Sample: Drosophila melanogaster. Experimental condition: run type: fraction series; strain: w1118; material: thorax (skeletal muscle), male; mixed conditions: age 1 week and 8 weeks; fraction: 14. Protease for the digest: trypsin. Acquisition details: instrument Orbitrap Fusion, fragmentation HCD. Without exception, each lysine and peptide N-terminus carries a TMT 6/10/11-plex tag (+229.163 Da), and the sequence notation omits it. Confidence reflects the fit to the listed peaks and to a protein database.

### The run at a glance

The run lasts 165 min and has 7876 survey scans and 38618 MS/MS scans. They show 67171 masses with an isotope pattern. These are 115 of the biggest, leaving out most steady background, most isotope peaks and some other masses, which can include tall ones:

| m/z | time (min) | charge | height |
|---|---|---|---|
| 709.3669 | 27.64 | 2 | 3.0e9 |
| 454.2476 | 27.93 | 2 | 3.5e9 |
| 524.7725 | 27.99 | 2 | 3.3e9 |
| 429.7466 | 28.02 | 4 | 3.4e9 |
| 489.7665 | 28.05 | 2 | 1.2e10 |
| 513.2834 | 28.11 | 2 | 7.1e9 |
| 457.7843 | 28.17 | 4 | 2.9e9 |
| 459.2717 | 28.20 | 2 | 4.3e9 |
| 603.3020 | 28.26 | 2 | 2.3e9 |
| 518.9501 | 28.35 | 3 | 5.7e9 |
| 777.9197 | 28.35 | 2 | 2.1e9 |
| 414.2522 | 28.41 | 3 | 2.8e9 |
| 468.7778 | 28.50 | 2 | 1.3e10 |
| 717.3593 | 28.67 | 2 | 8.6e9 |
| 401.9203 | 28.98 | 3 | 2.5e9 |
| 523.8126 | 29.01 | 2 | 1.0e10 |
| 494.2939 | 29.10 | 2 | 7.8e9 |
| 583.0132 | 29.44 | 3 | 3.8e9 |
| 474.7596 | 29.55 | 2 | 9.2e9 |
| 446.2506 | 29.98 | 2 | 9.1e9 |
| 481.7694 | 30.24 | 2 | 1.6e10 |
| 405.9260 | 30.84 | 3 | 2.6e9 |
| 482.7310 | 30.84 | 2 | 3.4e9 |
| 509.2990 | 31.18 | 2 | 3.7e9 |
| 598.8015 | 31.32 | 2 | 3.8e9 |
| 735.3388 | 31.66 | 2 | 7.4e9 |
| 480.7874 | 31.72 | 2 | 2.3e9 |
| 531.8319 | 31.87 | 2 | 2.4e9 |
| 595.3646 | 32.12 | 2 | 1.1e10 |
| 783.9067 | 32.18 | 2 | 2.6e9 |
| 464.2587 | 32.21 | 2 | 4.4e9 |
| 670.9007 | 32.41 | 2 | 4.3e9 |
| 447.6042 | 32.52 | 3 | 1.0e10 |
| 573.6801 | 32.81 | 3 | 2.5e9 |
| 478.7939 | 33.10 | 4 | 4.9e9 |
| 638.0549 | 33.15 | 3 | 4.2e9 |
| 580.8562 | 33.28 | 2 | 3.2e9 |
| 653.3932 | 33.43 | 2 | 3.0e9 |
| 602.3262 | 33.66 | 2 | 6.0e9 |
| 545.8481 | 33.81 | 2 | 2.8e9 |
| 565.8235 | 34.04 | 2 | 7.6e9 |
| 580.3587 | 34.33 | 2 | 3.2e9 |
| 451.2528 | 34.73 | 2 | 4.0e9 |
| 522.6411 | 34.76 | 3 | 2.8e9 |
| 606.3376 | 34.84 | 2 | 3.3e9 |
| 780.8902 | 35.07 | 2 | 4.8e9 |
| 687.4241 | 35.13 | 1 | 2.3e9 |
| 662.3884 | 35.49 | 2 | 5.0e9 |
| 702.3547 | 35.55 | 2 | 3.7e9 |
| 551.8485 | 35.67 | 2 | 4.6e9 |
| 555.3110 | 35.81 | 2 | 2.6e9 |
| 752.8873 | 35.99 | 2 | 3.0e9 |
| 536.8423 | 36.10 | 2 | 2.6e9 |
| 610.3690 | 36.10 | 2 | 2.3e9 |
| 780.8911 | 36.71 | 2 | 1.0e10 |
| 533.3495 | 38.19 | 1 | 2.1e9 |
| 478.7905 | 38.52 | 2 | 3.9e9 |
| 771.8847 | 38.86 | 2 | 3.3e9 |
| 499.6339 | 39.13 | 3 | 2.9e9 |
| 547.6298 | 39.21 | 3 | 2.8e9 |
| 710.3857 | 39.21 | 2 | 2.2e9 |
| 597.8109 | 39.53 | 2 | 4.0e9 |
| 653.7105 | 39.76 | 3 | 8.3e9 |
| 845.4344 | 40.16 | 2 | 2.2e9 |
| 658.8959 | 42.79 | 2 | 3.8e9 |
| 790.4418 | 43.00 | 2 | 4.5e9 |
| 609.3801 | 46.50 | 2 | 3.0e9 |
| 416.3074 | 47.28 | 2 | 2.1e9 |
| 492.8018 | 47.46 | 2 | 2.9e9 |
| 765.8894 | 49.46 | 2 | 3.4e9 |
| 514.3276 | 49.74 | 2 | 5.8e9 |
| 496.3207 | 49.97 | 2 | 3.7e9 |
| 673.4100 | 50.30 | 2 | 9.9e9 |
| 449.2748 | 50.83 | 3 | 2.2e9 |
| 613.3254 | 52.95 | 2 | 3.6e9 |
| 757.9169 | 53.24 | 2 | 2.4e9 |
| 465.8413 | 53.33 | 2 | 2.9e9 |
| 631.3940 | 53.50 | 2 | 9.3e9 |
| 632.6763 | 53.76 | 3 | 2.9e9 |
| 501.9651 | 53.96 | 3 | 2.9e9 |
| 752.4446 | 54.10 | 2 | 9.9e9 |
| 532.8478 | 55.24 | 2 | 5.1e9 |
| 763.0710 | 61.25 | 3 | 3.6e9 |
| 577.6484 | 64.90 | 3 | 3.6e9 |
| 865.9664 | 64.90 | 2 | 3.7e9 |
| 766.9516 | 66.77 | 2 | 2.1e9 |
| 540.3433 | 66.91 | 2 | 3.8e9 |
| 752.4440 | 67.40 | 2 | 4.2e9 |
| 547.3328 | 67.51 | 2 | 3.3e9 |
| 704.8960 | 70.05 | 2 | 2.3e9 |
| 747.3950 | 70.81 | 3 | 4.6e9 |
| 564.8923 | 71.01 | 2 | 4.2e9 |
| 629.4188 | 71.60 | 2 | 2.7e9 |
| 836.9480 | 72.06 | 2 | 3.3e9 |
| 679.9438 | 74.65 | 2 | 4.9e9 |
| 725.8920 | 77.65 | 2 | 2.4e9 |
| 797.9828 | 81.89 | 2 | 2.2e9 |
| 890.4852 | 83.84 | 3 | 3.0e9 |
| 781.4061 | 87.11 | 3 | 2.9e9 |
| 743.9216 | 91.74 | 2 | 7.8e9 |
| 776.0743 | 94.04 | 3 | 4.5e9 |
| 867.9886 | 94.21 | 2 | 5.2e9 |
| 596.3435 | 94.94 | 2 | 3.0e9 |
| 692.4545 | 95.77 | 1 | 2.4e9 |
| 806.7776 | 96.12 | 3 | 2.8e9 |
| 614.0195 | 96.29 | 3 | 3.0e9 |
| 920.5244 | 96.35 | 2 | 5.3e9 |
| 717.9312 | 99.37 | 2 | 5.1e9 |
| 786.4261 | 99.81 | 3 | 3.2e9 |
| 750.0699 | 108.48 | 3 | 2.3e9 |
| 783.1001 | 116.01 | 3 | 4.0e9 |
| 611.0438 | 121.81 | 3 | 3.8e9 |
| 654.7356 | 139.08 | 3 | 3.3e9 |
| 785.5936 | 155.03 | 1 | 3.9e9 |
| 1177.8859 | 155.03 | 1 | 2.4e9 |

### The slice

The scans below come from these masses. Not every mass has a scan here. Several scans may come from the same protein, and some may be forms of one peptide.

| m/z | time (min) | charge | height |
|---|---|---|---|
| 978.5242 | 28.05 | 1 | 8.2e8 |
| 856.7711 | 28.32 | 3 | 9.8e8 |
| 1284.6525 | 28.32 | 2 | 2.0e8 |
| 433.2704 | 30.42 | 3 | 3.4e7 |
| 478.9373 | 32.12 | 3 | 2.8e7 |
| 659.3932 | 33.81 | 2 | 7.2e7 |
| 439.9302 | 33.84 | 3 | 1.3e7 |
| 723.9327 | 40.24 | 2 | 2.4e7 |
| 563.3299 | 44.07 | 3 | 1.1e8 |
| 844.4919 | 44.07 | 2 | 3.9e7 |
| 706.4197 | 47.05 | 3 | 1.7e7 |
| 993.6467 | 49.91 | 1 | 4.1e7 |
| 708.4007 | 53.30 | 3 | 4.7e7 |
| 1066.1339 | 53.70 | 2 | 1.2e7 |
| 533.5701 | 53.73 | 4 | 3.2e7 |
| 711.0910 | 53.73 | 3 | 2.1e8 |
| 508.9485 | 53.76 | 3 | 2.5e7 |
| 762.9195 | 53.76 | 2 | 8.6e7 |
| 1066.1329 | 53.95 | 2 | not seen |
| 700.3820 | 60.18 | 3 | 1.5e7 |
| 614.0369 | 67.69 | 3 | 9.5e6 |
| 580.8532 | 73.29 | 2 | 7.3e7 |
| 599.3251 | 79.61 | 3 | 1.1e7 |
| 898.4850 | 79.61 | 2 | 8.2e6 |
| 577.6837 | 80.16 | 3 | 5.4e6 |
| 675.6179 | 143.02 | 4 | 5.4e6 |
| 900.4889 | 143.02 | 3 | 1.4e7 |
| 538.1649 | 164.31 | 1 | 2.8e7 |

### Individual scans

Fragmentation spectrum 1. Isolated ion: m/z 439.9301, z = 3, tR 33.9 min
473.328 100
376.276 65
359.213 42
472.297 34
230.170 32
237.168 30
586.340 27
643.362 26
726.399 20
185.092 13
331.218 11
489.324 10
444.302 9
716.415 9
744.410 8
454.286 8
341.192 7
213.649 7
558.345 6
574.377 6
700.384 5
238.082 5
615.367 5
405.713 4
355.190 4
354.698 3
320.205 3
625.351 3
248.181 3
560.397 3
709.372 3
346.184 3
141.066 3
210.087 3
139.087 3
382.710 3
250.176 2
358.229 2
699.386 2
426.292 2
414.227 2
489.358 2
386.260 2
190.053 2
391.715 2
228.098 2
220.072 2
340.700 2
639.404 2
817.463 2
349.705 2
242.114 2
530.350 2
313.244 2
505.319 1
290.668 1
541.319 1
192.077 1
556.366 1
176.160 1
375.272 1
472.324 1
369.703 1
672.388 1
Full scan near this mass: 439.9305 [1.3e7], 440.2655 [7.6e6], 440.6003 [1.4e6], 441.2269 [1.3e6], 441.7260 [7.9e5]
Assignment: ELNGTTPK (secure, 99%)
From: RNA-binding protein 9, isoform J (Rbp9, M9PBZ2)
Fragment matches: 473.33 -> y2, 376.28 -> y1, 359.21 -> b1, 472.30 -> b2, 230.17 -> tag ion, 237.17 -> y2 2+, 586.34 -> b3, 643.36 -> b4, 726.40 -> b5-H2O, 331.22 -> a1, 444.30 -> a2, 716.42 -> a5, 744.41 -> b5, 454.29 -> b2-H2O, 558.35 -> a3, 574.38 -> y3, 615.37 -> a4, 625.35 -> b4-H2O, 556.37 -> y3-H2O

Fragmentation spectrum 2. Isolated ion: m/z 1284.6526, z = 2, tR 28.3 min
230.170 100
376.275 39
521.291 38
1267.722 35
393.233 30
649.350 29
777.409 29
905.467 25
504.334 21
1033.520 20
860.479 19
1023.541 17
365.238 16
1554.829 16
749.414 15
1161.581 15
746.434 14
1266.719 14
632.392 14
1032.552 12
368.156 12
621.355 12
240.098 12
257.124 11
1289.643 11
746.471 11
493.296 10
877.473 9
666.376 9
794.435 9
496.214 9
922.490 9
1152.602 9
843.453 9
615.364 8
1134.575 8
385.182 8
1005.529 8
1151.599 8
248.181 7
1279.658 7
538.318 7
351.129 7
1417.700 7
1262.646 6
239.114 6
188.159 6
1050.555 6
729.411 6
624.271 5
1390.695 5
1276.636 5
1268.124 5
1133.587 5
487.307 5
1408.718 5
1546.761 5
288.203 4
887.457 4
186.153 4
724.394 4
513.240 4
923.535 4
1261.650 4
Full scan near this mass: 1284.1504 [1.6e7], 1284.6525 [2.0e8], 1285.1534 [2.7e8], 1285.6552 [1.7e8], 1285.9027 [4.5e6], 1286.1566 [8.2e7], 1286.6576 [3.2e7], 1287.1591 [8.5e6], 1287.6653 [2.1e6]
Assignment: YQQQQQQQQQYNNQQK (secure, 99%)
From: a variant or close relative of PDZ and LIM domain protein Zasp (Zasp52, A1ZA47)
Fragment matches: 230.17 -> tag ion, 376.28 -> y1, 521.29 -> b2, 393.23 -> b1, 649.35 -> b3, 777.41 -> b4, 905.47 -> b5, 504.33 -> y2, 1033.52 -> b6, 860.48 -> y5, 1023.54 -> y6, 365.24 -> a1, 749.41 -> a4, 1161.58 -> b7, 746.43 -> y4, 632.39 -> y3, 621.36 -> a3, 257.12 -> int(QQ), 1289.64 -> b8, 493.30 -> a2, 877.47 -> a5, 1152.60 -> y7 M+1, 843.45 -> y5-NH3, 615.36 -> y3-NH3, 1134.58 -> y7-NH3, 385.18 -> int(QQQ), 1005.53 -> a6, 1151.60 -> y7, 1279.66 -> y8, 1417.70 -> b9, 729.41 -> y4-NH3, 1390.70 -> y9-NH3, 1133.59 -> a7, 487.31 -> y2-NH3, 887.46 -> b5-H2O, 513.24 -> int(QQQQ), 1261.65 -> a8

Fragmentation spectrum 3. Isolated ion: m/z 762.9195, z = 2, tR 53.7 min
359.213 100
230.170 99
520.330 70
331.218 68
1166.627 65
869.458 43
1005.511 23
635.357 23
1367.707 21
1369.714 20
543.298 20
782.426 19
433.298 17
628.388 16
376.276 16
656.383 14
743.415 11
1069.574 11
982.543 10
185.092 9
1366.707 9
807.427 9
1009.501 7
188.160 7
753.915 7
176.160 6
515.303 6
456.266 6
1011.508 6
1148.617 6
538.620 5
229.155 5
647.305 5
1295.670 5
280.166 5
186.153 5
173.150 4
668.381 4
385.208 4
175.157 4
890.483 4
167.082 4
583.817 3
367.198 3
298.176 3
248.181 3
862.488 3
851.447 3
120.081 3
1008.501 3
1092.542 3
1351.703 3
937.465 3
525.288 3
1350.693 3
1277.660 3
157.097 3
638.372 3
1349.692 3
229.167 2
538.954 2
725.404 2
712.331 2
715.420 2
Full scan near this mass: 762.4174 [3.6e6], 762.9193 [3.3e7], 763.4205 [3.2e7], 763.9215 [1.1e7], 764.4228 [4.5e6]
Assignment: EPSISFDSGK (secure, 99%)
From: Spermine synthase, isoform C (Sms, X2JB05)
Fragment matches: 359.21 -> b1, 230.17 -> tag ion, 520.33 -> y3, 331.22 -> a1, 1166.63 -> y9, 869.46 -> y6, 1005.51 -> b7, 635.36 -> y4, 543.30 -> b3, 782.43 -> y5, 433.30 -> y2, 628.39 -> a4, 376.28 -> y1, 656.38 -> b4, 743.42 -> b5, 1069.57 -> y8, 982.54 -> y7, 185.09 -> int(PS), 753.92 -> precursor-H2O 2+, 515.30 -> a3, 456.27 -> b2, 1148.62 -> y9-H2O, 647.31 -> int(PSISFD), 280.17 -> int(PSI-H2O), 385.21 -> int(PSIS), 890.48 -> b6, 167.08 -> int(PS-H2O), 583.82 -> y9 2+, 298.18 -> int(PSI), 862.49 -> a6, 851.45 -> y6-H2O, 120.08 -> imm. F, 1092.54 -> b8, 525.29 -> b3-H2O, 157.10 -> int(PS-CO), 638.37 -> b4-H2O, 725.40 -> b5-H2O, 715.42 -> a5

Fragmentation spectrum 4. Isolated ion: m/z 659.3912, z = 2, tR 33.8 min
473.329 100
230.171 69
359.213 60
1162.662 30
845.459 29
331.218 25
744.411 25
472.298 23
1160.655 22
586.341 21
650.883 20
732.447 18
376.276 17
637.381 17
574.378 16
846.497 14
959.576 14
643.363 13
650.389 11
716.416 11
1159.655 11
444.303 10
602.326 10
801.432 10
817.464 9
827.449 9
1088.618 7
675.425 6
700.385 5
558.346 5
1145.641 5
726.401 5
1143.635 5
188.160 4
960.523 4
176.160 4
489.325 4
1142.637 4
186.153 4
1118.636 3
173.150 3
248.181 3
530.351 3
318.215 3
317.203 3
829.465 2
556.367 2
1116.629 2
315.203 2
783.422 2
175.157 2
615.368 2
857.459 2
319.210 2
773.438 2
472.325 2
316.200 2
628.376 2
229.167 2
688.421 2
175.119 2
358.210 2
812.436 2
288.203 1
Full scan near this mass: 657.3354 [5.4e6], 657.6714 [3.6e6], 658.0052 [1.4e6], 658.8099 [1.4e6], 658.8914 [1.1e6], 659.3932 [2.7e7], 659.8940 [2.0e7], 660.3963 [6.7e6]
Same neutral mass as scan 1, in a different charge state and at about the same time. The peaks in common include that scan's b1, b2, b3, b4, b5, y1, y2 and y3.
Assignment: ELNGTTPK (secure, 99%)
From: RNA-binding protein 9, isoform J (Rbp9, M9PBZ2)
Fragment matches: 473.33 -> y2, 230.17 -> tag ion, 359.21 -> b1, 845.46 -> b6, 331.22 -> a1, 744.41 -> b5, 472.30 -> b2, 586.34 -> b3, 650.88 -> precursor-NH3 2+, 732.45 -> y5, 376.28 -> y1, 574.38 -> y3, 846.50 -> y6, 959.58 -> y7, 643.36 -> b4, 650.39 -> precursor-H2O 2+, 716.42 -> a5, 444.30 -> a2, 817.46 -> a6, 827.45 -> b6-H2O, 675.43 -> y4, 558.35 -> a3, 726.40 -> b5-H2O, 829.47 -> y6-NH3, 556.37 -> y3-H2O, 615.37 -> a4

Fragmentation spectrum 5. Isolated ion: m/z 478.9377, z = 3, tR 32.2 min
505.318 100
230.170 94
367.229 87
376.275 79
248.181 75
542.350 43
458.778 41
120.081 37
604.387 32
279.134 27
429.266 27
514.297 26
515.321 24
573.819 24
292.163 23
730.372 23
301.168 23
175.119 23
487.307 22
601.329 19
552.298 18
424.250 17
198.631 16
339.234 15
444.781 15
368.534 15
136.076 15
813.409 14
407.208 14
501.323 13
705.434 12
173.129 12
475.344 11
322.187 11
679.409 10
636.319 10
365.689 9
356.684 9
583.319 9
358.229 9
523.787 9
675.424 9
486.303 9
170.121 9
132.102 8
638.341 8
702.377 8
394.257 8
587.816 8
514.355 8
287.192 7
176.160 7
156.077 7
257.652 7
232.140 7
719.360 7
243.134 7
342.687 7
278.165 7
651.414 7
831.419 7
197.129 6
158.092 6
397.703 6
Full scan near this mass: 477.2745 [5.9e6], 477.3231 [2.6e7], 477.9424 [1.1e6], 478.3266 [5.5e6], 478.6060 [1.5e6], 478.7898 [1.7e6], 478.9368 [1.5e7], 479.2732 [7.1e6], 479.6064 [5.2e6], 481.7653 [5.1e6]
Assignment: HFSETVEK (secure, 99%)
From: Stretchin-Mlck, isoform U (Strn-Mlck, A0A0B4KG35)
Fragment matches: 505.32 -> y2, 230.17 -> tag ion, 367.23 -> b1, 376.28 -> y1, 120.08 -> imm. F, 604.39 -> y3, 514.30 -> b2, 292.16 -> b3-H2O 2+, 730.37 -> b4, 301.17 -> b3 2+, 487.31 -> y2-H2O, 601.33 -> b3, 339.23 -> a1, 813.41 -> b5-H2O, 407.21 -> b5-H2O 2+, 705.43 -> y4, 365.69 -> b4 2+, 356.68 -> b4-H2O 2+, 583.32 -> b3-H2O, 486.30 -> a2, 702.38 -> a4, 257.65 -> b2 2+, 831.42 -> b5

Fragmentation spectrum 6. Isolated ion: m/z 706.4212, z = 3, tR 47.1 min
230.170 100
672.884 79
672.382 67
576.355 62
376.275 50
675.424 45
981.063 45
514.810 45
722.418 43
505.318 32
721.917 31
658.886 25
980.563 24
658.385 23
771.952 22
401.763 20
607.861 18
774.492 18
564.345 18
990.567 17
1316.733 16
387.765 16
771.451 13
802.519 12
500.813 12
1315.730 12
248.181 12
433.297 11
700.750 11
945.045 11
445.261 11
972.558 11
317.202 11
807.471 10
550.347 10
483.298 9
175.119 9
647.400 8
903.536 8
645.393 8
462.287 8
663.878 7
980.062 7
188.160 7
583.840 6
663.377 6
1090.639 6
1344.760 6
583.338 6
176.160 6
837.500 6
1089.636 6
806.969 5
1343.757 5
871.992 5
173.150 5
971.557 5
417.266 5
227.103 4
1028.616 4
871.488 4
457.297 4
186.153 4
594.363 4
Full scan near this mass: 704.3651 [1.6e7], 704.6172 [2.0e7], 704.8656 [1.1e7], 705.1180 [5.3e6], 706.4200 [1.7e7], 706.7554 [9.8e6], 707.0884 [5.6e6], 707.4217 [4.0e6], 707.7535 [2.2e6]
Assignment: SQKPEVSEVVAEK (secure, 99%)
From: Stretchin-Mlck, isoform U (Strn-Mlck, A0A0B4KG35)
Fragment matches: 230.17 -> tag ion, 672.88 -> b8 2+ M+1, 672.38 -> b8 2+, 576.36 -> y3, 376.28 -> y1, 675.42 -> y4, 514.81 -> b5 2+, 722.42 -> b9 2+ M+1, 505.32 -> y2, 721.92 -> b9 2+, 771.95 -> b10 2+ M+1, 401.76 -> b3 2+, 607.86 -> b7 2+, 774.49 -> y5, 564.35 -> b6 2+, 990.57 -> y7, 1316.73 -> y10 M+1, 771.45 -> b10 2+, 802.52 -> b3, 1315.73 -> y10, 700.75 -> precursor-NH3 3+, 445.26 -> b2, 972.56 -> y7-H2O, 317.20 -> b1, 807.47 -> b11 2+ M+1, 903.54 -> y6, 663.88 -> b8-H2O 2+ M+1, 663.38 -> b8-H2O 2+, 1090.64 -> y8 M+1, 1344.76 -> b8 M+1, 1089.64 -> y8, 806.97 -> b11 2+, 1343.76 -> b8, 871.99 -> b12 2+ M+1, 417.27 -> a2, 227.10 -> int(PE), 1028.62 -> b5, 871.49 -> b12 2+

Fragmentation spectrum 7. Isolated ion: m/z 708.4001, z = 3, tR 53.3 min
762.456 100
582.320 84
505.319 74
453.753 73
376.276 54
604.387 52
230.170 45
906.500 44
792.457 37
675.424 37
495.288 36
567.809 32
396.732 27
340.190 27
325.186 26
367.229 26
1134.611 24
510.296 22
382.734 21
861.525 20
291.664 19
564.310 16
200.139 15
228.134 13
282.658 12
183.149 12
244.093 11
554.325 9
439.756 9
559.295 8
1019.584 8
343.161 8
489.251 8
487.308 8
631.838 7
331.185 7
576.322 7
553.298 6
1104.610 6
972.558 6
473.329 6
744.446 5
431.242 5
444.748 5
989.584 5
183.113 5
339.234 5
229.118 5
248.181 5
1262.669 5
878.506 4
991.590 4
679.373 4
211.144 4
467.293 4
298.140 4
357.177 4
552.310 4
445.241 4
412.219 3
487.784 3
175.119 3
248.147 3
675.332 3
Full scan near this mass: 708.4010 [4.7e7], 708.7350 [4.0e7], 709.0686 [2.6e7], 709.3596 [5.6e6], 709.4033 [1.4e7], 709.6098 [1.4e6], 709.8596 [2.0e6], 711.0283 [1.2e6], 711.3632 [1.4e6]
Assignment: HQSPINIDQVSAVEK (secure, 99%)
From: carbonic anhydrase (CAH2, Q9VTU8)
Fragment matches: 762.46 -> y5, 582.32 -> b3, 505.32 -> y2, 453.75 -> b6 2+, 376.28 -> y1, 604.39 -> y3, 230.17 -> tag ion, 906.50 -> b6, 792.46 -> b5, 675.42 -> y4, 495.29 -> b2, 567.81 -> b8 2+, 396.73 -> b5 2+, 340.19 -> b4 2+, 325.19 -> int(PIN), 367.23 -> b1, 1134.61 -> b8, 510.30 -> b7 2+, 861.53 -> y6, 291.66 -> b3 2+, 564.31 -> b3-H2O, 200.14 -> int(IN-CO), 228.13 -> int(IN), 282.66 -> b3-H2O 2+, 183.15 -> int(PI-CO), 244.09 -> int(DQ), 554.33 -> a3, 559.30 -> b8-NH3 2+, 1019.58 -> b7, 343.16 -> int(NID), 487.31 -> y2-H2O, 631.84 -> b9 2+, 331.19 -> b4-H2O 2+, 553.30 -> int(PINID), 1104.61 -> y8, 972.56 -> y7-NH3, 744.45 -> y5-H2O, 444.75 -> b6-H2O 2+, 989.58 -> y7, 339.23 -> a1, 229.12 -> int(ID), 1262.67 -> b9, 878.51 -> a6, 991.59 -> a7, 679.37 -> b4, 211.14 -> int(PI), 467.29 -> a2, 357.18 -> int(IDQ), 445.24 -> b6-NH3 2+, 412.22 -> int(SPIN), 248.15 -> b2 2+

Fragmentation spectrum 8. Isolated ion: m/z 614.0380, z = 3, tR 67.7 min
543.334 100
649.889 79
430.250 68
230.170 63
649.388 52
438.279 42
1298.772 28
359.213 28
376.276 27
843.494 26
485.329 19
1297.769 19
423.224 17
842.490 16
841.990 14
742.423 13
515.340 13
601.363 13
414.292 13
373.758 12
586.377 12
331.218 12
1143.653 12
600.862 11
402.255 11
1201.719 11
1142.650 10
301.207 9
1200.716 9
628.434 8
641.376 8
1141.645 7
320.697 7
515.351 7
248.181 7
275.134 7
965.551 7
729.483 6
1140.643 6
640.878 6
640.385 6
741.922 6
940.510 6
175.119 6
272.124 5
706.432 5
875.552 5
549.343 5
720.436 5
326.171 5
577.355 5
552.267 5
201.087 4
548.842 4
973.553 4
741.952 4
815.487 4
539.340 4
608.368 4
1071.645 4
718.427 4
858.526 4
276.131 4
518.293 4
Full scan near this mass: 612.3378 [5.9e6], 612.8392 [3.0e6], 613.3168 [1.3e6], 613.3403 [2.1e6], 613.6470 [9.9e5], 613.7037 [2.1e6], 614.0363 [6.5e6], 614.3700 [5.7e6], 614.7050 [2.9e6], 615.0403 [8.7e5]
Assignment: EAIPPLDETIRK (secure, 99%)
From: Tryptophan 2,3-dioxygenase (v, P20351)
Fragment matches: 543.33 -> b3, 649.89 -> y9 2+ M+1, 430.25 -> b2, 230.17 -> tag ion, 649.39 -> y9 2+, 438.28 -> y5 2+, 1298.77 -> y9 M+1, 359.21 -> b1, 376.28 -> y1, 1297.77 -> y9, 423.22 -> int(PPLD), 515.34 -> a3, 601.36 -> y8 2+ M+1, 373.76 -> y4 2+, 331.22 -> a1, 600.86 -> y8 2+, 402.26 -> a2, 1201.72 -> y8 M+1, 1200.72 -> y8, 628.43 -> y3-NH3, 641.38 -> y9-NH3 2+ M+1, 515.35 -> y2-NH3, 965.55 -> b7, 729.48 -> y4-NH3, 640.88 -> y9-NH3 2+, 640.39 -> b4, 875.55 -> y5, 326.17 -> int(PLD), 552.27 -> int(PPLDE), 973.55 -> y6-NH3, 858.53 -> y5-NH3

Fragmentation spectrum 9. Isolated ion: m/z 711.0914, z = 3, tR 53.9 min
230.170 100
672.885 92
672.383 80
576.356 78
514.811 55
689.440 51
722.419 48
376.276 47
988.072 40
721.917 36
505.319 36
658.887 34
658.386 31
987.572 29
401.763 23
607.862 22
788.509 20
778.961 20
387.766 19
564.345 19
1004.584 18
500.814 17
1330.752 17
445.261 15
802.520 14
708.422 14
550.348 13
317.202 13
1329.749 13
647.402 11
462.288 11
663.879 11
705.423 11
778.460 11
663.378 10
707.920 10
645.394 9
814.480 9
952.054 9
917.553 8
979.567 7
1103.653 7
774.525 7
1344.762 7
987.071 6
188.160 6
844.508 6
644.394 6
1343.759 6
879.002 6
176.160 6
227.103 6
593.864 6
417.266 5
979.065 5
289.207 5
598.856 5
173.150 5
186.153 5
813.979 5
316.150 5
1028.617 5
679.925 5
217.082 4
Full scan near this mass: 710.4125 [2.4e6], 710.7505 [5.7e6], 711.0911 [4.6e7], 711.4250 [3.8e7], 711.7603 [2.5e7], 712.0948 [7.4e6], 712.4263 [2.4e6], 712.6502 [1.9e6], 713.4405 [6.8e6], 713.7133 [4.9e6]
Assignment: SQKPEVSEVIAEK (secure, 99%)
From: Stretchin-Mlck, isoform U (Strn-Mlck, A0A0B4KG35)
Fragment matches: 230.17 -> tag ion, 672.89 -> b8 2+ M+1, 672.38 -> b8 2+, 576.36 -> y3, 514.81 -> b5 2+, 689.44 -> y4, 722.42 -> b9 2+ M+1, 376.28 -> y1, 721.92 -> b9 2+, 505.32 -> y2, 401.76 -> b3 2+, 607.86 -> b7 2+, 788.51 -> y5, 778.96 -> b10 2+ M+1, 564.35 -> b6 2+, 1004.58 -> y7, 1330.75 -> y10 M+1, 445.26 -> b2, 802.52 -> b3, 317.20 -> b1, 1329.75 -> y10, 663.88 -> b8-H2O 2+ M+1, 705.42 -> precursor-NH3 3+, 778.46 -> b10 2+, 663.38 -> b8-H2O 2+, 814.48 -> b11 2+ M+1, 917.55 -> y6, 1103.65 -> y8, 774.53 -> a3, 1344.76 -> b8 M+1, 1343.76 -> b8, 227.10 -> int(PE), 417.27 -> a2, 289.21 -> a1, 598.86 -> b7-H2O 2+, 813.98 -> b11 2+, 316.15 -> int(EVS), 1028.62 -> b5, 217.08 -> int(SE)

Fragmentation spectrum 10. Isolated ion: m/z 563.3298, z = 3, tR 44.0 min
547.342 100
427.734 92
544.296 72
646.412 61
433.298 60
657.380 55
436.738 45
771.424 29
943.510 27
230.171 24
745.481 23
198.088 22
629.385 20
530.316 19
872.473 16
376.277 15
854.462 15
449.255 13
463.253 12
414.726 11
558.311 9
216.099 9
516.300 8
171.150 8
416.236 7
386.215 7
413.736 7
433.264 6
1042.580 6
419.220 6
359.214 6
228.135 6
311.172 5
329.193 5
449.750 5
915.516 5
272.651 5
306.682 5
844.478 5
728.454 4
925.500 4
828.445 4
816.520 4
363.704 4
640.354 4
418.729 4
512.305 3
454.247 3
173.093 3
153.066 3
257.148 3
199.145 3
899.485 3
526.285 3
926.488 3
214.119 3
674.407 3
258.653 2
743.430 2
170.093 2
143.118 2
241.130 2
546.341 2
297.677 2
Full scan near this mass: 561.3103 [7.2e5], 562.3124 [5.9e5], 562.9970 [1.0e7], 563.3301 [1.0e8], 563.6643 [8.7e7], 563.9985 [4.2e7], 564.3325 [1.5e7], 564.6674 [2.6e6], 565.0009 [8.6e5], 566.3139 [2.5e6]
Assignment: EGQLNTAVVNGK (secure, 99%)
From: Stretchin-Mlck, isoform U (Strn-Mlck, A0A0B4KG35)
Fragment matches: 547.34 -> y3, 544.30 -> b3, 646.41 -> y4, 433.30 -> y2, 657.38 -> b4, 771.42 -> b5, 943.51 -> b7, 230.17 -> tag ion, 745.48 -> y5, 198.09 -> int(NT-H2O), 629.39 -> y4-NH3, 530.32 -> y3-NH3, 872.47 -> b6, 376.28 -> y1, 854.46 -> b6-H2O, 216.10 -> int(NT), 171.15 -> int(VV-CO), 416.24 -> b2, 1042.58 -> b8, 359.21 -> b1, 228.14 -> int(LN), 915.52 -> a7, 844.48 -> a6, 728.45 -> y5-NH3, 925.50 -> b7-H2O, 816.52 -> y6, 640.35 -> b4-NH3, 173.09 -> int(TA), 199.15 -> int(VV), 526.29 -> b3-H2O, 926.49 -> b7-NH3, 214.12 -> int(VN), 743.43 -> a5

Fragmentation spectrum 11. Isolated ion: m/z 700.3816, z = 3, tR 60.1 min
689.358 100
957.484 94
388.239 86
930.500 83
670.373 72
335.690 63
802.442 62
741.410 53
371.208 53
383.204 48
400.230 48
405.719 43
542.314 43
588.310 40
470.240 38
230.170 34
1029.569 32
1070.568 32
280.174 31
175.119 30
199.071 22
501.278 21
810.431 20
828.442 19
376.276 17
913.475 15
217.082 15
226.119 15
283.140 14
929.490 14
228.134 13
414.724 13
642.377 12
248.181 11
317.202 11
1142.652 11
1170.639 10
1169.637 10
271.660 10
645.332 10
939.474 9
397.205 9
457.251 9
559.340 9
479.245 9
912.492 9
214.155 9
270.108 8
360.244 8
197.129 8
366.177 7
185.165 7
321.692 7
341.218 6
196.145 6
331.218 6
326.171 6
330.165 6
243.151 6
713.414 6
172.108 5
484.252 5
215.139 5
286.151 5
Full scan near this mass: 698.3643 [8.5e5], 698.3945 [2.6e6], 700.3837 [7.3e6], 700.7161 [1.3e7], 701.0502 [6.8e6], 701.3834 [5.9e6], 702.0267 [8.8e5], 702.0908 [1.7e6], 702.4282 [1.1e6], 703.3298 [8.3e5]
Assignment: SAPGQASELVQITSTPQR (secure, 99%)
From: a variant or close relative of Stretchin-Mlck, isoform U (Strn-Mlck, A0A0B4KG35)
Fragment matches: 689.36 -> y6, 957.48 -> b8, 388.24 -> b2, 930.50 -> y8, 670.37 -> b5, 802.44 -> y7, 741.41 -> b6, 383.20 -> y3-NH3, 400.23 -> y3, 542.31 -> b4, 588.31 -> y5, 230.17 -> tag ion, 1029.57 -> y9, 1070.57 -> b9, 175.12 -> y1, 199.07 -> int(SE-H2O), 501.28 -> y4, 810.43 -> b7-H2O, 828.44 -> b7, 913.48 -> y8-NH3, 217.08 -> int(SE), 226.12 -> int(PQ), 283.14 -> int(PGQ), 929.49 -> a8, 228.13 -> int(VQ), 642.38 -> a5, 317.20 -> b1, 1142.65 -> y10, 1170.64 -> b10 M+1, 1169.64 -> b10, 939.47 -> b8-H2O, 912.49 -> y8-H2O, 360.24 -> a2, 197.13 -> int(IT-H2O), 341.22 -> int(LVQ), 330.17 -> int(SEL), 713.41 -> a6, 484.25 -> y4-NH3, 215.14 -> int(IT), 286.15 -> y2-NH3

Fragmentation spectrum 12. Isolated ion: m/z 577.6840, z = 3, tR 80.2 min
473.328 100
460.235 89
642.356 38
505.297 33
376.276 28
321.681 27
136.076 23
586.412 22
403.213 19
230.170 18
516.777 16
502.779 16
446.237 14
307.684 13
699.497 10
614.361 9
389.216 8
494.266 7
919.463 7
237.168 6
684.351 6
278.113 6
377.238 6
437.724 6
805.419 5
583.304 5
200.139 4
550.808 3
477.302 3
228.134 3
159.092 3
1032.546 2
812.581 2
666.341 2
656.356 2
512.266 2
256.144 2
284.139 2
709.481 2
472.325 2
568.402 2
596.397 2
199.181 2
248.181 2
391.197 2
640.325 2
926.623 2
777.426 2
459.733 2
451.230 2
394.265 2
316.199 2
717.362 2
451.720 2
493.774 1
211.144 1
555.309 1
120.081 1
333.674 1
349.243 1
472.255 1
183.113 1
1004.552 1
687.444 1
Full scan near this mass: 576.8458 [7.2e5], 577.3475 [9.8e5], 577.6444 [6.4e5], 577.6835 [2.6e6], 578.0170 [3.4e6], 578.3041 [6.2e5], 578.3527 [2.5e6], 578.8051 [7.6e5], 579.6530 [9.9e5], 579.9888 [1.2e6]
Assignment: FQHYNIILPK (secure, 99%)
From: Sex-regulated protein janus-B (ocn, Q9Y170)
Fragment matches: 473.33 -> y2, 460.24 -> b5 2+, 642.36 -> b3, 505.30 -> b2, 376.28 -> y1, 321.68 -> b3 2+, 136.08 -> imm. Y, 586.41 -> y3, 403.21 -> b4 2+, 230.17 -> tag ion, 516.78 -> b6 2+, 699.50 -> y4, 614.36 -> a3, 919.46 -> b5, 237.17 -> y2 2+, 278.11 -> int(YN), 377.24 -> b1, 805.42 -> b4, 200.14 -> int(NI-CO), 477.30 -> a2, 228.13 -> int(NI), 1032.55 -> b6, 812.58 -> y5, 568.40 -> y3-H2O, 391.20 -> int(YNI), 926.62 -> y6, 777.43 -> a4, 451.23 -> b5-H2O 2+, 451.72 -> b5-NH3 2+, 211.14 -> int(LP), 120.08 -> imm. F, 349.24 -> a1, 1004.55 -> a6

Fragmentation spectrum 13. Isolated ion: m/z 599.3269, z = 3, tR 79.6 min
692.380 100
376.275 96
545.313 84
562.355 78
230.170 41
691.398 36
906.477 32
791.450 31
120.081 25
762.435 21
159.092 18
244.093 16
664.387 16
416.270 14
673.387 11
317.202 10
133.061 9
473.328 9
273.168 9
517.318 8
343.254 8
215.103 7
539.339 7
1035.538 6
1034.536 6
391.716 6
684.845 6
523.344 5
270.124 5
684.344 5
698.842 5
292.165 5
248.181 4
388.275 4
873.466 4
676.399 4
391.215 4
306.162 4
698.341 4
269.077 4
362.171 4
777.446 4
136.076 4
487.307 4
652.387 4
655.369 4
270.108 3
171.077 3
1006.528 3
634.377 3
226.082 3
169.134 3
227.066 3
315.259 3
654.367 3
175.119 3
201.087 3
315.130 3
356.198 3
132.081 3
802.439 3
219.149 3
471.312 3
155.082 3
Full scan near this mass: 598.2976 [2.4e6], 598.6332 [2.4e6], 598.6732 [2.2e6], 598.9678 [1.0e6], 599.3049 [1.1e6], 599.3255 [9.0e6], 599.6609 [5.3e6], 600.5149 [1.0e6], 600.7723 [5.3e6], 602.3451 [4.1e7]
Assignment: SVEFVDQAEWK (secure, 99%)
From: Stretchin-Mlck, isoform U (Strn-Mlck, A0A0B4KG35)
Fragment matches: 692.38 -> b4, 376.28 -> y1, 545.31 -> b3, 562.36 -> y2, 230.17 -> tag ion, 691.40 -> y3, 906.48 -> b6, 791.45 -> b5, 120.08 -> imm. F, 762.44 -> y4, 159.09 -> imm. W, 244.09 -> int(DQ), 664.39 -> a4, 416.27 -> b2, 673.39 -> y3-H2O, 317.20 -> b1, 273.17 -> y2-NH3 2+, 517.32 -> a3, 215.10 -> int(VD), 1035.54 -> b7 M+1, 1034.54 -> b7, 388.28 -> a2, 873.47 -> y5-NH3, 362.17 -> int(FVD), 201.09 -> int(AE), 315.13 -> int(DQA)

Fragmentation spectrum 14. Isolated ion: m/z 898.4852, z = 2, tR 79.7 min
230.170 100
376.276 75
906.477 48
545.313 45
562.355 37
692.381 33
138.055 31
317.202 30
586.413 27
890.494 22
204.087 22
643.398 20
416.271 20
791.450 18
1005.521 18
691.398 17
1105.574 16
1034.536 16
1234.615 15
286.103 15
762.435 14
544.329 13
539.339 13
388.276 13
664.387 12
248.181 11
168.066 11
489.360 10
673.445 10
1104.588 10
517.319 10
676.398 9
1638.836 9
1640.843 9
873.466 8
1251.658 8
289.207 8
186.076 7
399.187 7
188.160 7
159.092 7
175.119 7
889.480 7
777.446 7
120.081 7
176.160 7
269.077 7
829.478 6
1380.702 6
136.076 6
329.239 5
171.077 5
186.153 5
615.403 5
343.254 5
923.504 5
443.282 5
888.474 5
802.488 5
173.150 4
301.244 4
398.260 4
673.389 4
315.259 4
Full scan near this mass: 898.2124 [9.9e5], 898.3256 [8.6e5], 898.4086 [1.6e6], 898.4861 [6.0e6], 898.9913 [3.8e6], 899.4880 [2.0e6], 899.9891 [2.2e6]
Same neutral mass as scan 13, in a different charge state and at about the same time. The peaks in common include scan 13's b4, b5, b6, b7, y1, y2, y3 and y4.
Assignment: SVEFVDQAEWK (secure, 99%)
From: Stretchin-Mlck, isoform U (Strn-Mlck, A0A0B4KG35)
Fragment matches: 230.17 -> tag ion, 376.28 -> y1, 906.48 -> b6, 545.31 -> b3, 562.36 -> y2, 692.38 -> b4, 317.20 -> b1, 890.49 -> y5, 416.27 -> b2, 791.45 -> b5, 1005.52 -> y6, 691.40 -> y3, 1105.57 -> b8, 1034.54 -> b7, 1234.62 -> b9, 762.44 -> y4, 388.28 -> a2, 664.39 -> a4, 1104.59 -> y7, 517.32 -> a3, 873.47 -> y5-NH3, 1251.66 -> y8, 289.21 -> a1, 159.09 -> imm. W, 889.48 -> precursor-H2O 2+, 120.08 -> imm. F, 1380.70 -> y9, 888.47 -> b6-H2O, 398.26 -> b2-H2O, 673.39 -> y3-H2O

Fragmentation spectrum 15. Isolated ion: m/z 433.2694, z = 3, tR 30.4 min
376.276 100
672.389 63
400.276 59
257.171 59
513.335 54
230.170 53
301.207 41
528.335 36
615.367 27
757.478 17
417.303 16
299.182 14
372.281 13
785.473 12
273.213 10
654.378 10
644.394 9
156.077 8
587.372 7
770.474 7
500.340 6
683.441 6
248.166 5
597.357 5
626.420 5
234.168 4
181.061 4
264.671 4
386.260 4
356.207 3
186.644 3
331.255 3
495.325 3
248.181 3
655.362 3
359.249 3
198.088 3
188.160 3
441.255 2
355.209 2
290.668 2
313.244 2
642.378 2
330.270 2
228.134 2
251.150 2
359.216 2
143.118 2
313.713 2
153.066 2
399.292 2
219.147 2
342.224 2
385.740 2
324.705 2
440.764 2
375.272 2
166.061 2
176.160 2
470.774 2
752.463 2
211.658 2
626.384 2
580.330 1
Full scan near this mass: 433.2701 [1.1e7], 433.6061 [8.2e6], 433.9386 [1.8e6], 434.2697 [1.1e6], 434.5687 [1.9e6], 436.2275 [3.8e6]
Assignment: AVQSGLHK (secure, 99%)
From: PDZ and LIM domain protein Zasp (Zasp52, A1ZA47)
Fragment matches: 376.28 -> y1, 672.39 -> b5, 400.28 -> b2, 257.17 -> y2 2+, 513.34 -> y2, 230.17 -> tag ion, 301.21 -> b1, 528.34 -> b3, 615.37 -> b4, 757.48 -> a6, 372.28 -> a2, 785.47 -> b6, 273.21 -> a1, 654.38 -> b5-H2O, 644.39 -> a5, 587.37 -> a4, 770.47 -> y5, 500.34 -> a3, 683.44 -> y4, 597.36 -> b4-H2O, 626.42 -> y3, 495.33 -> y2-H2O, 655.36 -> b5-NH3, 359.25 -> y1-NH3, 441.26 -> y6-NH3 2+, 228.13 -> int(VQ), 251.15 -> int(LH), 313.71 -> y3 2+, 342.22 -> y4 2+, 385.74 -> y5 2+, 440.76 -> y6-H2O 2+, 752.46 -> y5-H2O

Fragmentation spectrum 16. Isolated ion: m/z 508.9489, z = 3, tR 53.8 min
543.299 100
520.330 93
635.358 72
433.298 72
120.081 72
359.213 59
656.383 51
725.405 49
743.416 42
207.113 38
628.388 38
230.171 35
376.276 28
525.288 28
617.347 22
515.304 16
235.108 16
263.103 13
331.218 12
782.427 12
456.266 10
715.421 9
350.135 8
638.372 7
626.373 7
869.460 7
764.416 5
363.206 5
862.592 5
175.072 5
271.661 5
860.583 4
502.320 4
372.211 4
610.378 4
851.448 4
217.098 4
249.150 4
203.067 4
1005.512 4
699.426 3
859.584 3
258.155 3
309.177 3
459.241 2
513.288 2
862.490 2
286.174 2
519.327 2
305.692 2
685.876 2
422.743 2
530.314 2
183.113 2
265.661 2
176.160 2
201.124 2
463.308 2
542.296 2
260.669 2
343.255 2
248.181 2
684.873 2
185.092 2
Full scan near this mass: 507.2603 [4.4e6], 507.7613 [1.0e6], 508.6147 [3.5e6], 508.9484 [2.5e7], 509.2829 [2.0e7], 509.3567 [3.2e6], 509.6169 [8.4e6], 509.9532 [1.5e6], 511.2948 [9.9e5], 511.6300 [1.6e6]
The same neutral mass as scan 3, at another charge and at about the same time. Shared peaks include that scan's b5, b7, y1, y2, y3, y4, y5 and y6.
Assignment: EPSISFDSGK (secure, 99%)
From: Spermine synthase, isoform C (Sms, X2JB05)
Fragment matches: 543.30 -> b3, 520.33 -> y3, 635.36 -> y4, 433.30 -> y2, 120.08 -> imm. F, 359.21 -> b1, 656.38 -> b4, 725.41 -> b5-H2O, 743.42 -> b5, 207.11 -> int(SF-CO), 628.39 -> a4, 230.17 -> tag ion, 376.28 -> y1, 525.29 -> b3-H2O, 617.35 -> y4-H2O, 515.30 -> a3, 235.11 -> int(SF), 263.10 -> int(FD), 331.22 -> a1, 782.43 -> y5, 456.27 -> b2, 715.42 -> a5, 350.14 -> int(SFD), 638.37 -> b4-H2O, 869.46 -> y6, 764.42 -> y5-H2O, 175.07 -> int(DS-CO), 502.32 -> y3-H2O, 851.45 -> y6-H2O, 217.10 -> int(SF-H2O), 203.07 -> int(DS), 1005.51 -> b7, 309.18 -> y4-H2O 2+, 183.11 -> int(SI-H2O), 201.12 -> int(SI), 260.67 -> y3 2+, 185.09 -> int(PS)

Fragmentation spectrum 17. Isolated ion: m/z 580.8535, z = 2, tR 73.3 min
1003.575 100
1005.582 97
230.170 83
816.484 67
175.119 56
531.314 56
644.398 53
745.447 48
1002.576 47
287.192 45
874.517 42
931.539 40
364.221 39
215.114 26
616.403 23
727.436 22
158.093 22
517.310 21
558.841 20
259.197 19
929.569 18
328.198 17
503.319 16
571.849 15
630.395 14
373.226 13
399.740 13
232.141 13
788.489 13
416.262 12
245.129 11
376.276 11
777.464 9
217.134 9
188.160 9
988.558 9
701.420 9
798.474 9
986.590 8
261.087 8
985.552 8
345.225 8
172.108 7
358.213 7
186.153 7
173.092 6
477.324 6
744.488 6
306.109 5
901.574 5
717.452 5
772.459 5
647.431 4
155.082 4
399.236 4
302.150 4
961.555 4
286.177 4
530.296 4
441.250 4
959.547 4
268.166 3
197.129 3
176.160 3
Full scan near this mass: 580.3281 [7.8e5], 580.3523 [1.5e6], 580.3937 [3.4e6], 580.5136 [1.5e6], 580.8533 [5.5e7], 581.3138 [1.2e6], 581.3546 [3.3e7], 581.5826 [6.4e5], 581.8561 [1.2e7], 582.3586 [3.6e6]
Assignment: GPFITALGR (secure, 99%)
From: PDZ and LIM domain protein Zasp (Zasp52, A1ZA47)
Fragment matches: 230.17 -> tag ion, 816.48 -> b6, 175.12 -> y1, 531.31 -> b3, 644.40 -> b4, 745.45 -> b5, 287.19 -> b1, 874.52 -> y8, 215.11 -> y2-NH3, 616.40 -> a4, 727.44 -> b5-H2O, 158.09 -> y1-NH3, 517.31 -> y5, 259.20 -> a1, 929.57 -> b7, 328.20 -> y3-NH3, 503.32 -> a3, 571.85 -> precursor-H2O 2+, 630.40 -> y6, 232.14 -> y2, 788.49 -> a6, 416.26 -> y4, 245.13 -> int(PF), 777.46 -> y7, 217.13 -> int(PF-CO), 798.47 -> b6-H2O, 986.59 -> b8, 345.23 -> y3, 358.21 -> int(PFI), 173.09 -> int(TA), 901.57 -> a7, 717.45 -> a5, 155.08 -> int(TA-H2O), 399.24 -> y4-NH3, 286.18 -> int(ITA), 530.30 -> int(PFITA), 268.17 -> int(ITA-H2O)

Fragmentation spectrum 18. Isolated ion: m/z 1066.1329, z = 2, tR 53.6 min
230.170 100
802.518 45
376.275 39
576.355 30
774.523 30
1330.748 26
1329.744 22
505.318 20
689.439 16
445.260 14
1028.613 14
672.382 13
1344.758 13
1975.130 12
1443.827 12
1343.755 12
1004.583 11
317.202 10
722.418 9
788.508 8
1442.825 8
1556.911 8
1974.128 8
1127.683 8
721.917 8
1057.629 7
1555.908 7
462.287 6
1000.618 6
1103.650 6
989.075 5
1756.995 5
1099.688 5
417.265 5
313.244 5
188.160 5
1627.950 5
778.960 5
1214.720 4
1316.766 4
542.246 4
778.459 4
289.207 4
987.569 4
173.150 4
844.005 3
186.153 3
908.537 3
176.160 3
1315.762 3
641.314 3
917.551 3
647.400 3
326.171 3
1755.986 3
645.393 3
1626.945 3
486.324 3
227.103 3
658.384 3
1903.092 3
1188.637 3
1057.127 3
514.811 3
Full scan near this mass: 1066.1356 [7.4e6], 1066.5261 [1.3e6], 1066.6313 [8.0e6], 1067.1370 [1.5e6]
Same neutral mass as scan 9, in a different charge state and at about the same time. Recurring here: scan 9's y2, y3, y4, y5, y6, y7, y8 and y10.
Assignment: SQKPEVSEVIAEK (secure, 99%)
From: Stretchin-Mlck, isoform U (Strn-Mlck, A0A0B4KG35)
Fragment matches: 230.17 -> tag ion, 802.52 -> b3, 376.28 -> y1, 576.36 -> y3, 774.52 -> a3, 1330.75 -> y10 M+1, 1329.74 -> y10, 505.32 -> y2, 689.44 -> y4, 445.26 -> b2, 1028.61 -> b5, 672.38 -> b8 2+, 1344.76 -> b8 M+1, 1443.83 -> b9 M+1, 1343.76 -> b8, 1004.58 -> y7, 317.20 -> b1, 722.42 -> b9 2+ M+1, 788.51 -> y5, 1442.83 -> b9, 1556.91 -> b10 M+1, 1127.68 -> b6, 721.92 -> b9 2+, 1555.91 -> b10, 1000.62 -> a5, 1103.65 -> y8, 1757.00 -> b12 M+1, 1099.69 -> a6, 417.27 -> a2, 1627.95 -> b11 M+1, 778.96 -> b10 2+ M+1, 1214.72 -> b7, 1316.77 -> a8 M+1, 542.25 -> int(PEVSE), 778.46 -> b10 2+, 289.21 -> a1, 844.01 -> y11 2+, 1315.76 -> a8, 641.31 -> int(PEVSEV), 917.55 -> y6, 326.17 -> int(PEV), 1755.99 -> b12, 1626.95 -> b11, 486.32 -> int(QK), 227.10 -> int(PE), 1057.13 -> precursor-H2O 2+

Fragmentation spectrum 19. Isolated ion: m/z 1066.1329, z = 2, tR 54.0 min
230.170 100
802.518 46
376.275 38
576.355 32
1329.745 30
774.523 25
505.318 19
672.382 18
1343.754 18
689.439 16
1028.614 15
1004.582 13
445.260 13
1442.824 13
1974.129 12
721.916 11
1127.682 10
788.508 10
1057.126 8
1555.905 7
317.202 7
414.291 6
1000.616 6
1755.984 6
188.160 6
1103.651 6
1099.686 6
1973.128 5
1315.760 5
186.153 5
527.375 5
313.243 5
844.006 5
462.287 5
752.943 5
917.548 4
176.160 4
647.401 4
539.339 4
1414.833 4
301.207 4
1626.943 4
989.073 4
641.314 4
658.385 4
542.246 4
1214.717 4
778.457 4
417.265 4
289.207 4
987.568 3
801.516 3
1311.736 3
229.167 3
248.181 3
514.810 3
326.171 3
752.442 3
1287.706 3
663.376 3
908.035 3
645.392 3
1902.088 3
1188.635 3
Same precursor as scan 18 and at about the same time. Recurring here: that scan's y3, y4, y5, y6, y7, y8, y10 and y11 2+.
Assignment: SQKPEVSEVIAEK (secure, 99%)
From: Stretchin-Mlck, isoform U (Strn-Mlck, A0A0B4KG35)
Fragment matches: 230.17 -> tag ion, 802.52 -> b3, 376.28 -> y1, 576.36 -> y3, 1329.75 -> y10, 774.52 -> a3, 505.32 -> y2, 672.38 -> b8 2+, 1343.75 -> b8, 689.44 -> y4, 1028.61 -> b5, 1004.58 -> y7, 445.26 -> b2, 1442.82 -> b9, 721.92 -> b9 2+, 1127.68 -> b6, 788.51 -> y5, 1057.13 -> precursor-H2O 2+, 1555.91 -> b10, 317.20 -> b1, 1000.62 -> a5, 1755.98 -> b12, 1103.65 -> y8, 1099.69 -> a6, 1315.76 -> a8, 844.01 -> y11 2+, 917.55 -> y6, 1414.83 -> a9, 1626.94 -> b11, 641.31 -> int(PEVSEV), 542.25 -> int(PEVSE), 1214.72 -> b7, 778.46 -> b10 2+, 417.27 -> a2, 289.21 -> a1, 1311.74 -> y10-H2O, 326.17 -> int(PEV), 663.38 -> b8-H2O 2+, 908.04 -> y12 2+

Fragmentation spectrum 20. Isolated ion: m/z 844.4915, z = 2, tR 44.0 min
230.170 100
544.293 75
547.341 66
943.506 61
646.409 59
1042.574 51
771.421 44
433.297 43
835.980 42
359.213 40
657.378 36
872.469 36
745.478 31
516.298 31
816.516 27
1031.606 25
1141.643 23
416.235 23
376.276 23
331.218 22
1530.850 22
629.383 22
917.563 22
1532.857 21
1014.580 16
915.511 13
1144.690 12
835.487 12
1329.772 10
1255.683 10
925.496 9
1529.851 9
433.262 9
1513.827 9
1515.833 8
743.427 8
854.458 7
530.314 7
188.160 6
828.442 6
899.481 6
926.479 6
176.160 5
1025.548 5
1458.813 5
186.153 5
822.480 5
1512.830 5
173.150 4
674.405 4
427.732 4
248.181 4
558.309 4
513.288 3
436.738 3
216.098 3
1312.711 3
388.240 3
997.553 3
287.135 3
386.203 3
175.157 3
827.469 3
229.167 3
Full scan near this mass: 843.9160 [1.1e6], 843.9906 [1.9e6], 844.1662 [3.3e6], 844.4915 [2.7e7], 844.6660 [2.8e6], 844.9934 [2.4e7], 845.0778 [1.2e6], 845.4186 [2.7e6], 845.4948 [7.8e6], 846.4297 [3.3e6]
Same neutral mass as scan 10, at another charge and at about the same time. The peaks in common include scan 10's b7, b8, y1, y2, y3, y4, y5 and y6.
Assignment: EGQLNTAVVNGK (secure, 99%)
From: Stretchin-Mlck, isoform U (Strn-Mlck, A0A0B4KG35)
Fragment matches: 230.17 -> tag ion, 544.29 -> b3, 547.34 -> y3, 943.51 -> b7, 646.41 -> y4, 1042.57 -> b8, 771.42 -> b5, 433.30 -> y2, 835.98 -> precursor-NH3 2+, 359.21 -> b1, 657.38 -> b4, 872.47 -> b6, 745.48 -> y5, 816.52 -> y6, 1031.61 -> y8, 1141.64 -> b9, 416.24 -> b2, 376.28 -> y1, 331.22 -> a1, 629.38 -> y4-NH3, 917.56 -> y7, 1014.58 -> y8-NH3, 915.51 -> a7, 1144.69 -> y9, 835.49 -> precursor-H2O 2+, 1329.77 -> y11, 1255.68 -> b10, 925.50 -> b7-H2O, 743.43 -> a5, 854.46 -> b6-H2O, 530.31 -> y3-NH3, 926.48 -> b7-NH3, 1025.55 -> b8-NH3, 216.10 -> int(NT), 1312.71 -> b11, 388.24 -> a2, 287.14 -> int(NTA), 386.20 -> int(NTAV)

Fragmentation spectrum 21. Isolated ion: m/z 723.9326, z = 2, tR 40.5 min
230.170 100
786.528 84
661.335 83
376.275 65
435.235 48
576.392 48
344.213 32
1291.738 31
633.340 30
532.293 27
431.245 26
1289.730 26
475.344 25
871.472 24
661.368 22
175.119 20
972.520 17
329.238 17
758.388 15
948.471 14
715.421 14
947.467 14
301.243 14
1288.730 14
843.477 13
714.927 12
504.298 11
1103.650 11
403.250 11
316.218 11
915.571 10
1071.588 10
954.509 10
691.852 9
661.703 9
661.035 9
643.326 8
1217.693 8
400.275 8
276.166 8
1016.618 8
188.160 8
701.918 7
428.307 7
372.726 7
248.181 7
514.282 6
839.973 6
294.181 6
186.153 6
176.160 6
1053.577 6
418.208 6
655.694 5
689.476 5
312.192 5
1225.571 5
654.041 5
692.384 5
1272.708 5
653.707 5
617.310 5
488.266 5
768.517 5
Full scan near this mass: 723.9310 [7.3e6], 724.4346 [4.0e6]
Assignment: NSTEPITVK (secure, 99%)
From: RNA-binding protein 9, isoform J (Rbp9, M9PBZ2)
Fragment matches: 230.17 -> tag ion, 786.53 -> y5, 661.34 -> b4, 376.28 -> y1, 576.39 -> y3, 344.21 -> b1, 633.34 -> a4, 532.29 -> b3, 431.25 -> b2, 475.34 -> y2, 871.47 -> b6, 972.52 -> b7, 758.39 -> b5, 715.42 -> precursor-NH3 2+, 843.48 -> a6, 714.93 -> precursor-H2O 2+, 504.30 -> a3, 1103.65 -> y8, 403.25 -> a2, 316.22 -> a1, 915.57 -> y6, 1071.59 -> b8, 954.51 -> b7-H2O, 643.33 -> b4-H2O, 1016.62 -> y7, 514.28 -> b3-H2O, 294.18 -> int(PIT-H2O), 1053.58 -> b8-H2O, 689.48 -> y4, 312.19 -> int(PIT), 768.52 -> y5-H2O

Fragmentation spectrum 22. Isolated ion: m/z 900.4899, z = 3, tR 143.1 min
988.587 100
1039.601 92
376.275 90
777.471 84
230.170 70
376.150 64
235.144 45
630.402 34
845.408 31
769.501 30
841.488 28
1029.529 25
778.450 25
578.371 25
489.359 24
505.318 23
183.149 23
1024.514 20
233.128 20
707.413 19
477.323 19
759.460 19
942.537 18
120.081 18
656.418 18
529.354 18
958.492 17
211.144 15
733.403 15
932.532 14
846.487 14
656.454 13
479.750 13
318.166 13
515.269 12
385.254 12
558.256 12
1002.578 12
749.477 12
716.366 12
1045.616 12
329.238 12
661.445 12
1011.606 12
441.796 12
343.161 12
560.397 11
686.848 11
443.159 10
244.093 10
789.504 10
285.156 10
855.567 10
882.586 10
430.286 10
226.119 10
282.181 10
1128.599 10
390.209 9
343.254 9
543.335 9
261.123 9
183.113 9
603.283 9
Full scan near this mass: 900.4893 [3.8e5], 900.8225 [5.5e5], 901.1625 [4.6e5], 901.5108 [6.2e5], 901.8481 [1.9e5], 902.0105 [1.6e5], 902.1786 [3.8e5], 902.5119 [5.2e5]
Assignment: DEEIELAVNEVVQGVLNNEK (secure, 99%)
From: Neurobeachin (rg, Q9W4E2)
Fragment matches: 376.28 -> y1, 230.17 -> tag ion, 845.41 -> b5, 1029.53 -> b7, 505.32 -> y2, 958.49 -> b6, 733.40 -> y4, 846.49 -> y5, 1002.58 -> y7, 716.37 -> b4, 1128.60 -> b8, 603.28 -> b3

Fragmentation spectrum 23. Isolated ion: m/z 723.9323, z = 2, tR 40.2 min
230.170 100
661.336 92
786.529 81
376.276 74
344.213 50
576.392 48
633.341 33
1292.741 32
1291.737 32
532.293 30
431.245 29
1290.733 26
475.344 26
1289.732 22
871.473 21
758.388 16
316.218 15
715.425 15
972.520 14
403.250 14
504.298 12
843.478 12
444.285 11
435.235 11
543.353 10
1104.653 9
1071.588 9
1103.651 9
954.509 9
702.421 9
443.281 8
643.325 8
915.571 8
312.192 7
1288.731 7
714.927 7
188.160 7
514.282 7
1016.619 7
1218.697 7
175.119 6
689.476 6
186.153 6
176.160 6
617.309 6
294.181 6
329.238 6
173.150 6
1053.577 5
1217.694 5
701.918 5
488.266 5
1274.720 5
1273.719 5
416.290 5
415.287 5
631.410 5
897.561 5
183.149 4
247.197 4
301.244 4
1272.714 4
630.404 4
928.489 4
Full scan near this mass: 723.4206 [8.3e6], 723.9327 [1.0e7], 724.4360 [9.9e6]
The same precursor as scan 21 and at about the same time. The peaks in common include that scan's y1, y2, y3, y4, y5, y6, y7 and y8.
Assignment: NSTEPITVK (secure, 99%)
From: RNA-binding protein 9, isoform J (Rbp9, M9PBZ2)
Fragment matches: 230.17 -> tag ion, 661.34 -> b4, 786.53 -> y5, 376.28 -> y1, 344.21 -> b1, 576.39 -> y3, 633.34 -> a4, 532.29 -> b3, 431.25 -> b2, 475.34 -> y2, 871.47 -> b6, 758.39 -> b5, 316.22 -> a1, 715.43 -> precursor-NH3 2+, 972.52 -> b7, 403.25 -> a2, 504.30 -> a3, 843.48 -> a6, 1104.65 -> y8 M+1, 1071.59 -> b8, 1103.65 -> y8, 954.51 -> b7-H2O, 643.33 -> b4-H2O, 915.57 -> y6, 312.19 -> int(PIT), 714.93 -> precursor-H2O 2+, 514.28 -> b3-H2O, 1016.62 -> y7, 689.48 -> y4, 294.18 -> int(PIT-H2O), 1053.58 -> b8-H2O, 897.56 -> y6-H2O

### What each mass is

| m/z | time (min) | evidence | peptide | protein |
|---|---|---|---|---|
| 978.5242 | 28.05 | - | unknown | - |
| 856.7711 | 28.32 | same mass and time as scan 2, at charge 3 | YQQQQQQQQQYNNQQK | a variant or close relative of Zasp52 |
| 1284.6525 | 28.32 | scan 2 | YQQQQQQQQQYNNQQK | a variant or close relative of Zasp52 |
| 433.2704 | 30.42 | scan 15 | AVQSGLHK | Zasp52 |
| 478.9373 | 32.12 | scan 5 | HFSETVEK | Strn-Mlck |
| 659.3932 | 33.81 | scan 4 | ELNGTTPK | Rbp9 |
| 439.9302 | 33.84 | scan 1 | ELNGTTPK | Rbp9 |
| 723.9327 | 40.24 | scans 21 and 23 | NSTEPITVK | Rbp9 |
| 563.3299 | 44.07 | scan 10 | EGQLNTAVVNGK | Strn-Mlck |
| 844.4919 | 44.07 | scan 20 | EGQLNTAVVNGK | Strn-Mlck |
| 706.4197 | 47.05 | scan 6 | SQKPEVSEVVAEK | Strn-Mlck |
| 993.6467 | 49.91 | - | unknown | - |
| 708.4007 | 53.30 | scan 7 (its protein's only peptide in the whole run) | HQSPINIDQVSAVEK | CAH2 (rests on one peptide) |
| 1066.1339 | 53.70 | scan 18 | SQKPEVSEVIAEK | Strn-Mlck |
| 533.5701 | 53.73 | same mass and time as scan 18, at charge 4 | SQKPEVSEVIAEK | Strn-Mlck |
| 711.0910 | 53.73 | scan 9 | SQKPEVSEVIAEK | Strn-Mlck |
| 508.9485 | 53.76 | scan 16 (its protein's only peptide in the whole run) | EPSISFDSGK | Sms (rests on one peptide) |
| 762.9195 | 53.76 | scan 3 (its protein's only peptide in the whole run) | EPSISFDSGK | Sms (rests on one peptide) |
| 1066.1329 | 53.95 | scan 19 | SQKPEVSEVIAEK | Strn-Mlck |
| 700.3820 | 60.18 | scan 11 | SAPGQASELVQITSTPQR | a variant or close relative of Strn-Mlck |
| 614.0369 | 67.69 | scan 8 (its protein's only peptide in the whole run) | EAIPPLDETIRK | v (rests on one peptide) |
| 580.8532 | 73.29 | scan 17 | GPFITALGR | Zasp52 |
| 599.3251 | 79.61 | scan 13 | SVEFVDQAEWK | Strn-Mlck |
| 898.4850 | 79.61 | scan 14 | SVEFVDQAEWK | Strn-Mlck |
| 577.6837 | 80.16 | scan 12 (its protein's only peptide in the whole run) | FQHYNIILPK | ocn (rests on one peptide) |
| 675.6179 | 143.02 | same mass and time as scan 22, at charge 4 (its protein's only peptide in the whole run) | DEEIELAVNEVVQGVLNNEK | rg (rests on one peptide) |
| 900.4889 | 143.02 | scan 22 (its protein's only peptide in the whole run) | DEEIELAVNEVVQGVLNNEK | rg (rests on one peptide) |
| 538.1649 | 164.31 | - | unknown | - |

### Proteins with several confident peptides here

- Scans 1, 4, 21 and 23: 2 peptides of RNA-binding protein 9, isoform J (Rbp9, M9PBZ2). These scans cover residues 256-272 of its 684 residues.
- Scans 2, 15 and 17: 3 peptides of PDZ and LIM domain protein Zasp (Zasp52, A1ZA47) or of its close relatives.
- Scans 5, 6, 9, 10, 11, 13, 14, 18, 19 and 20: 6 peptides of Stretchin-Mlck, isoform U (Strn-Mlck, A0A0B4KG35) or of its close relatives.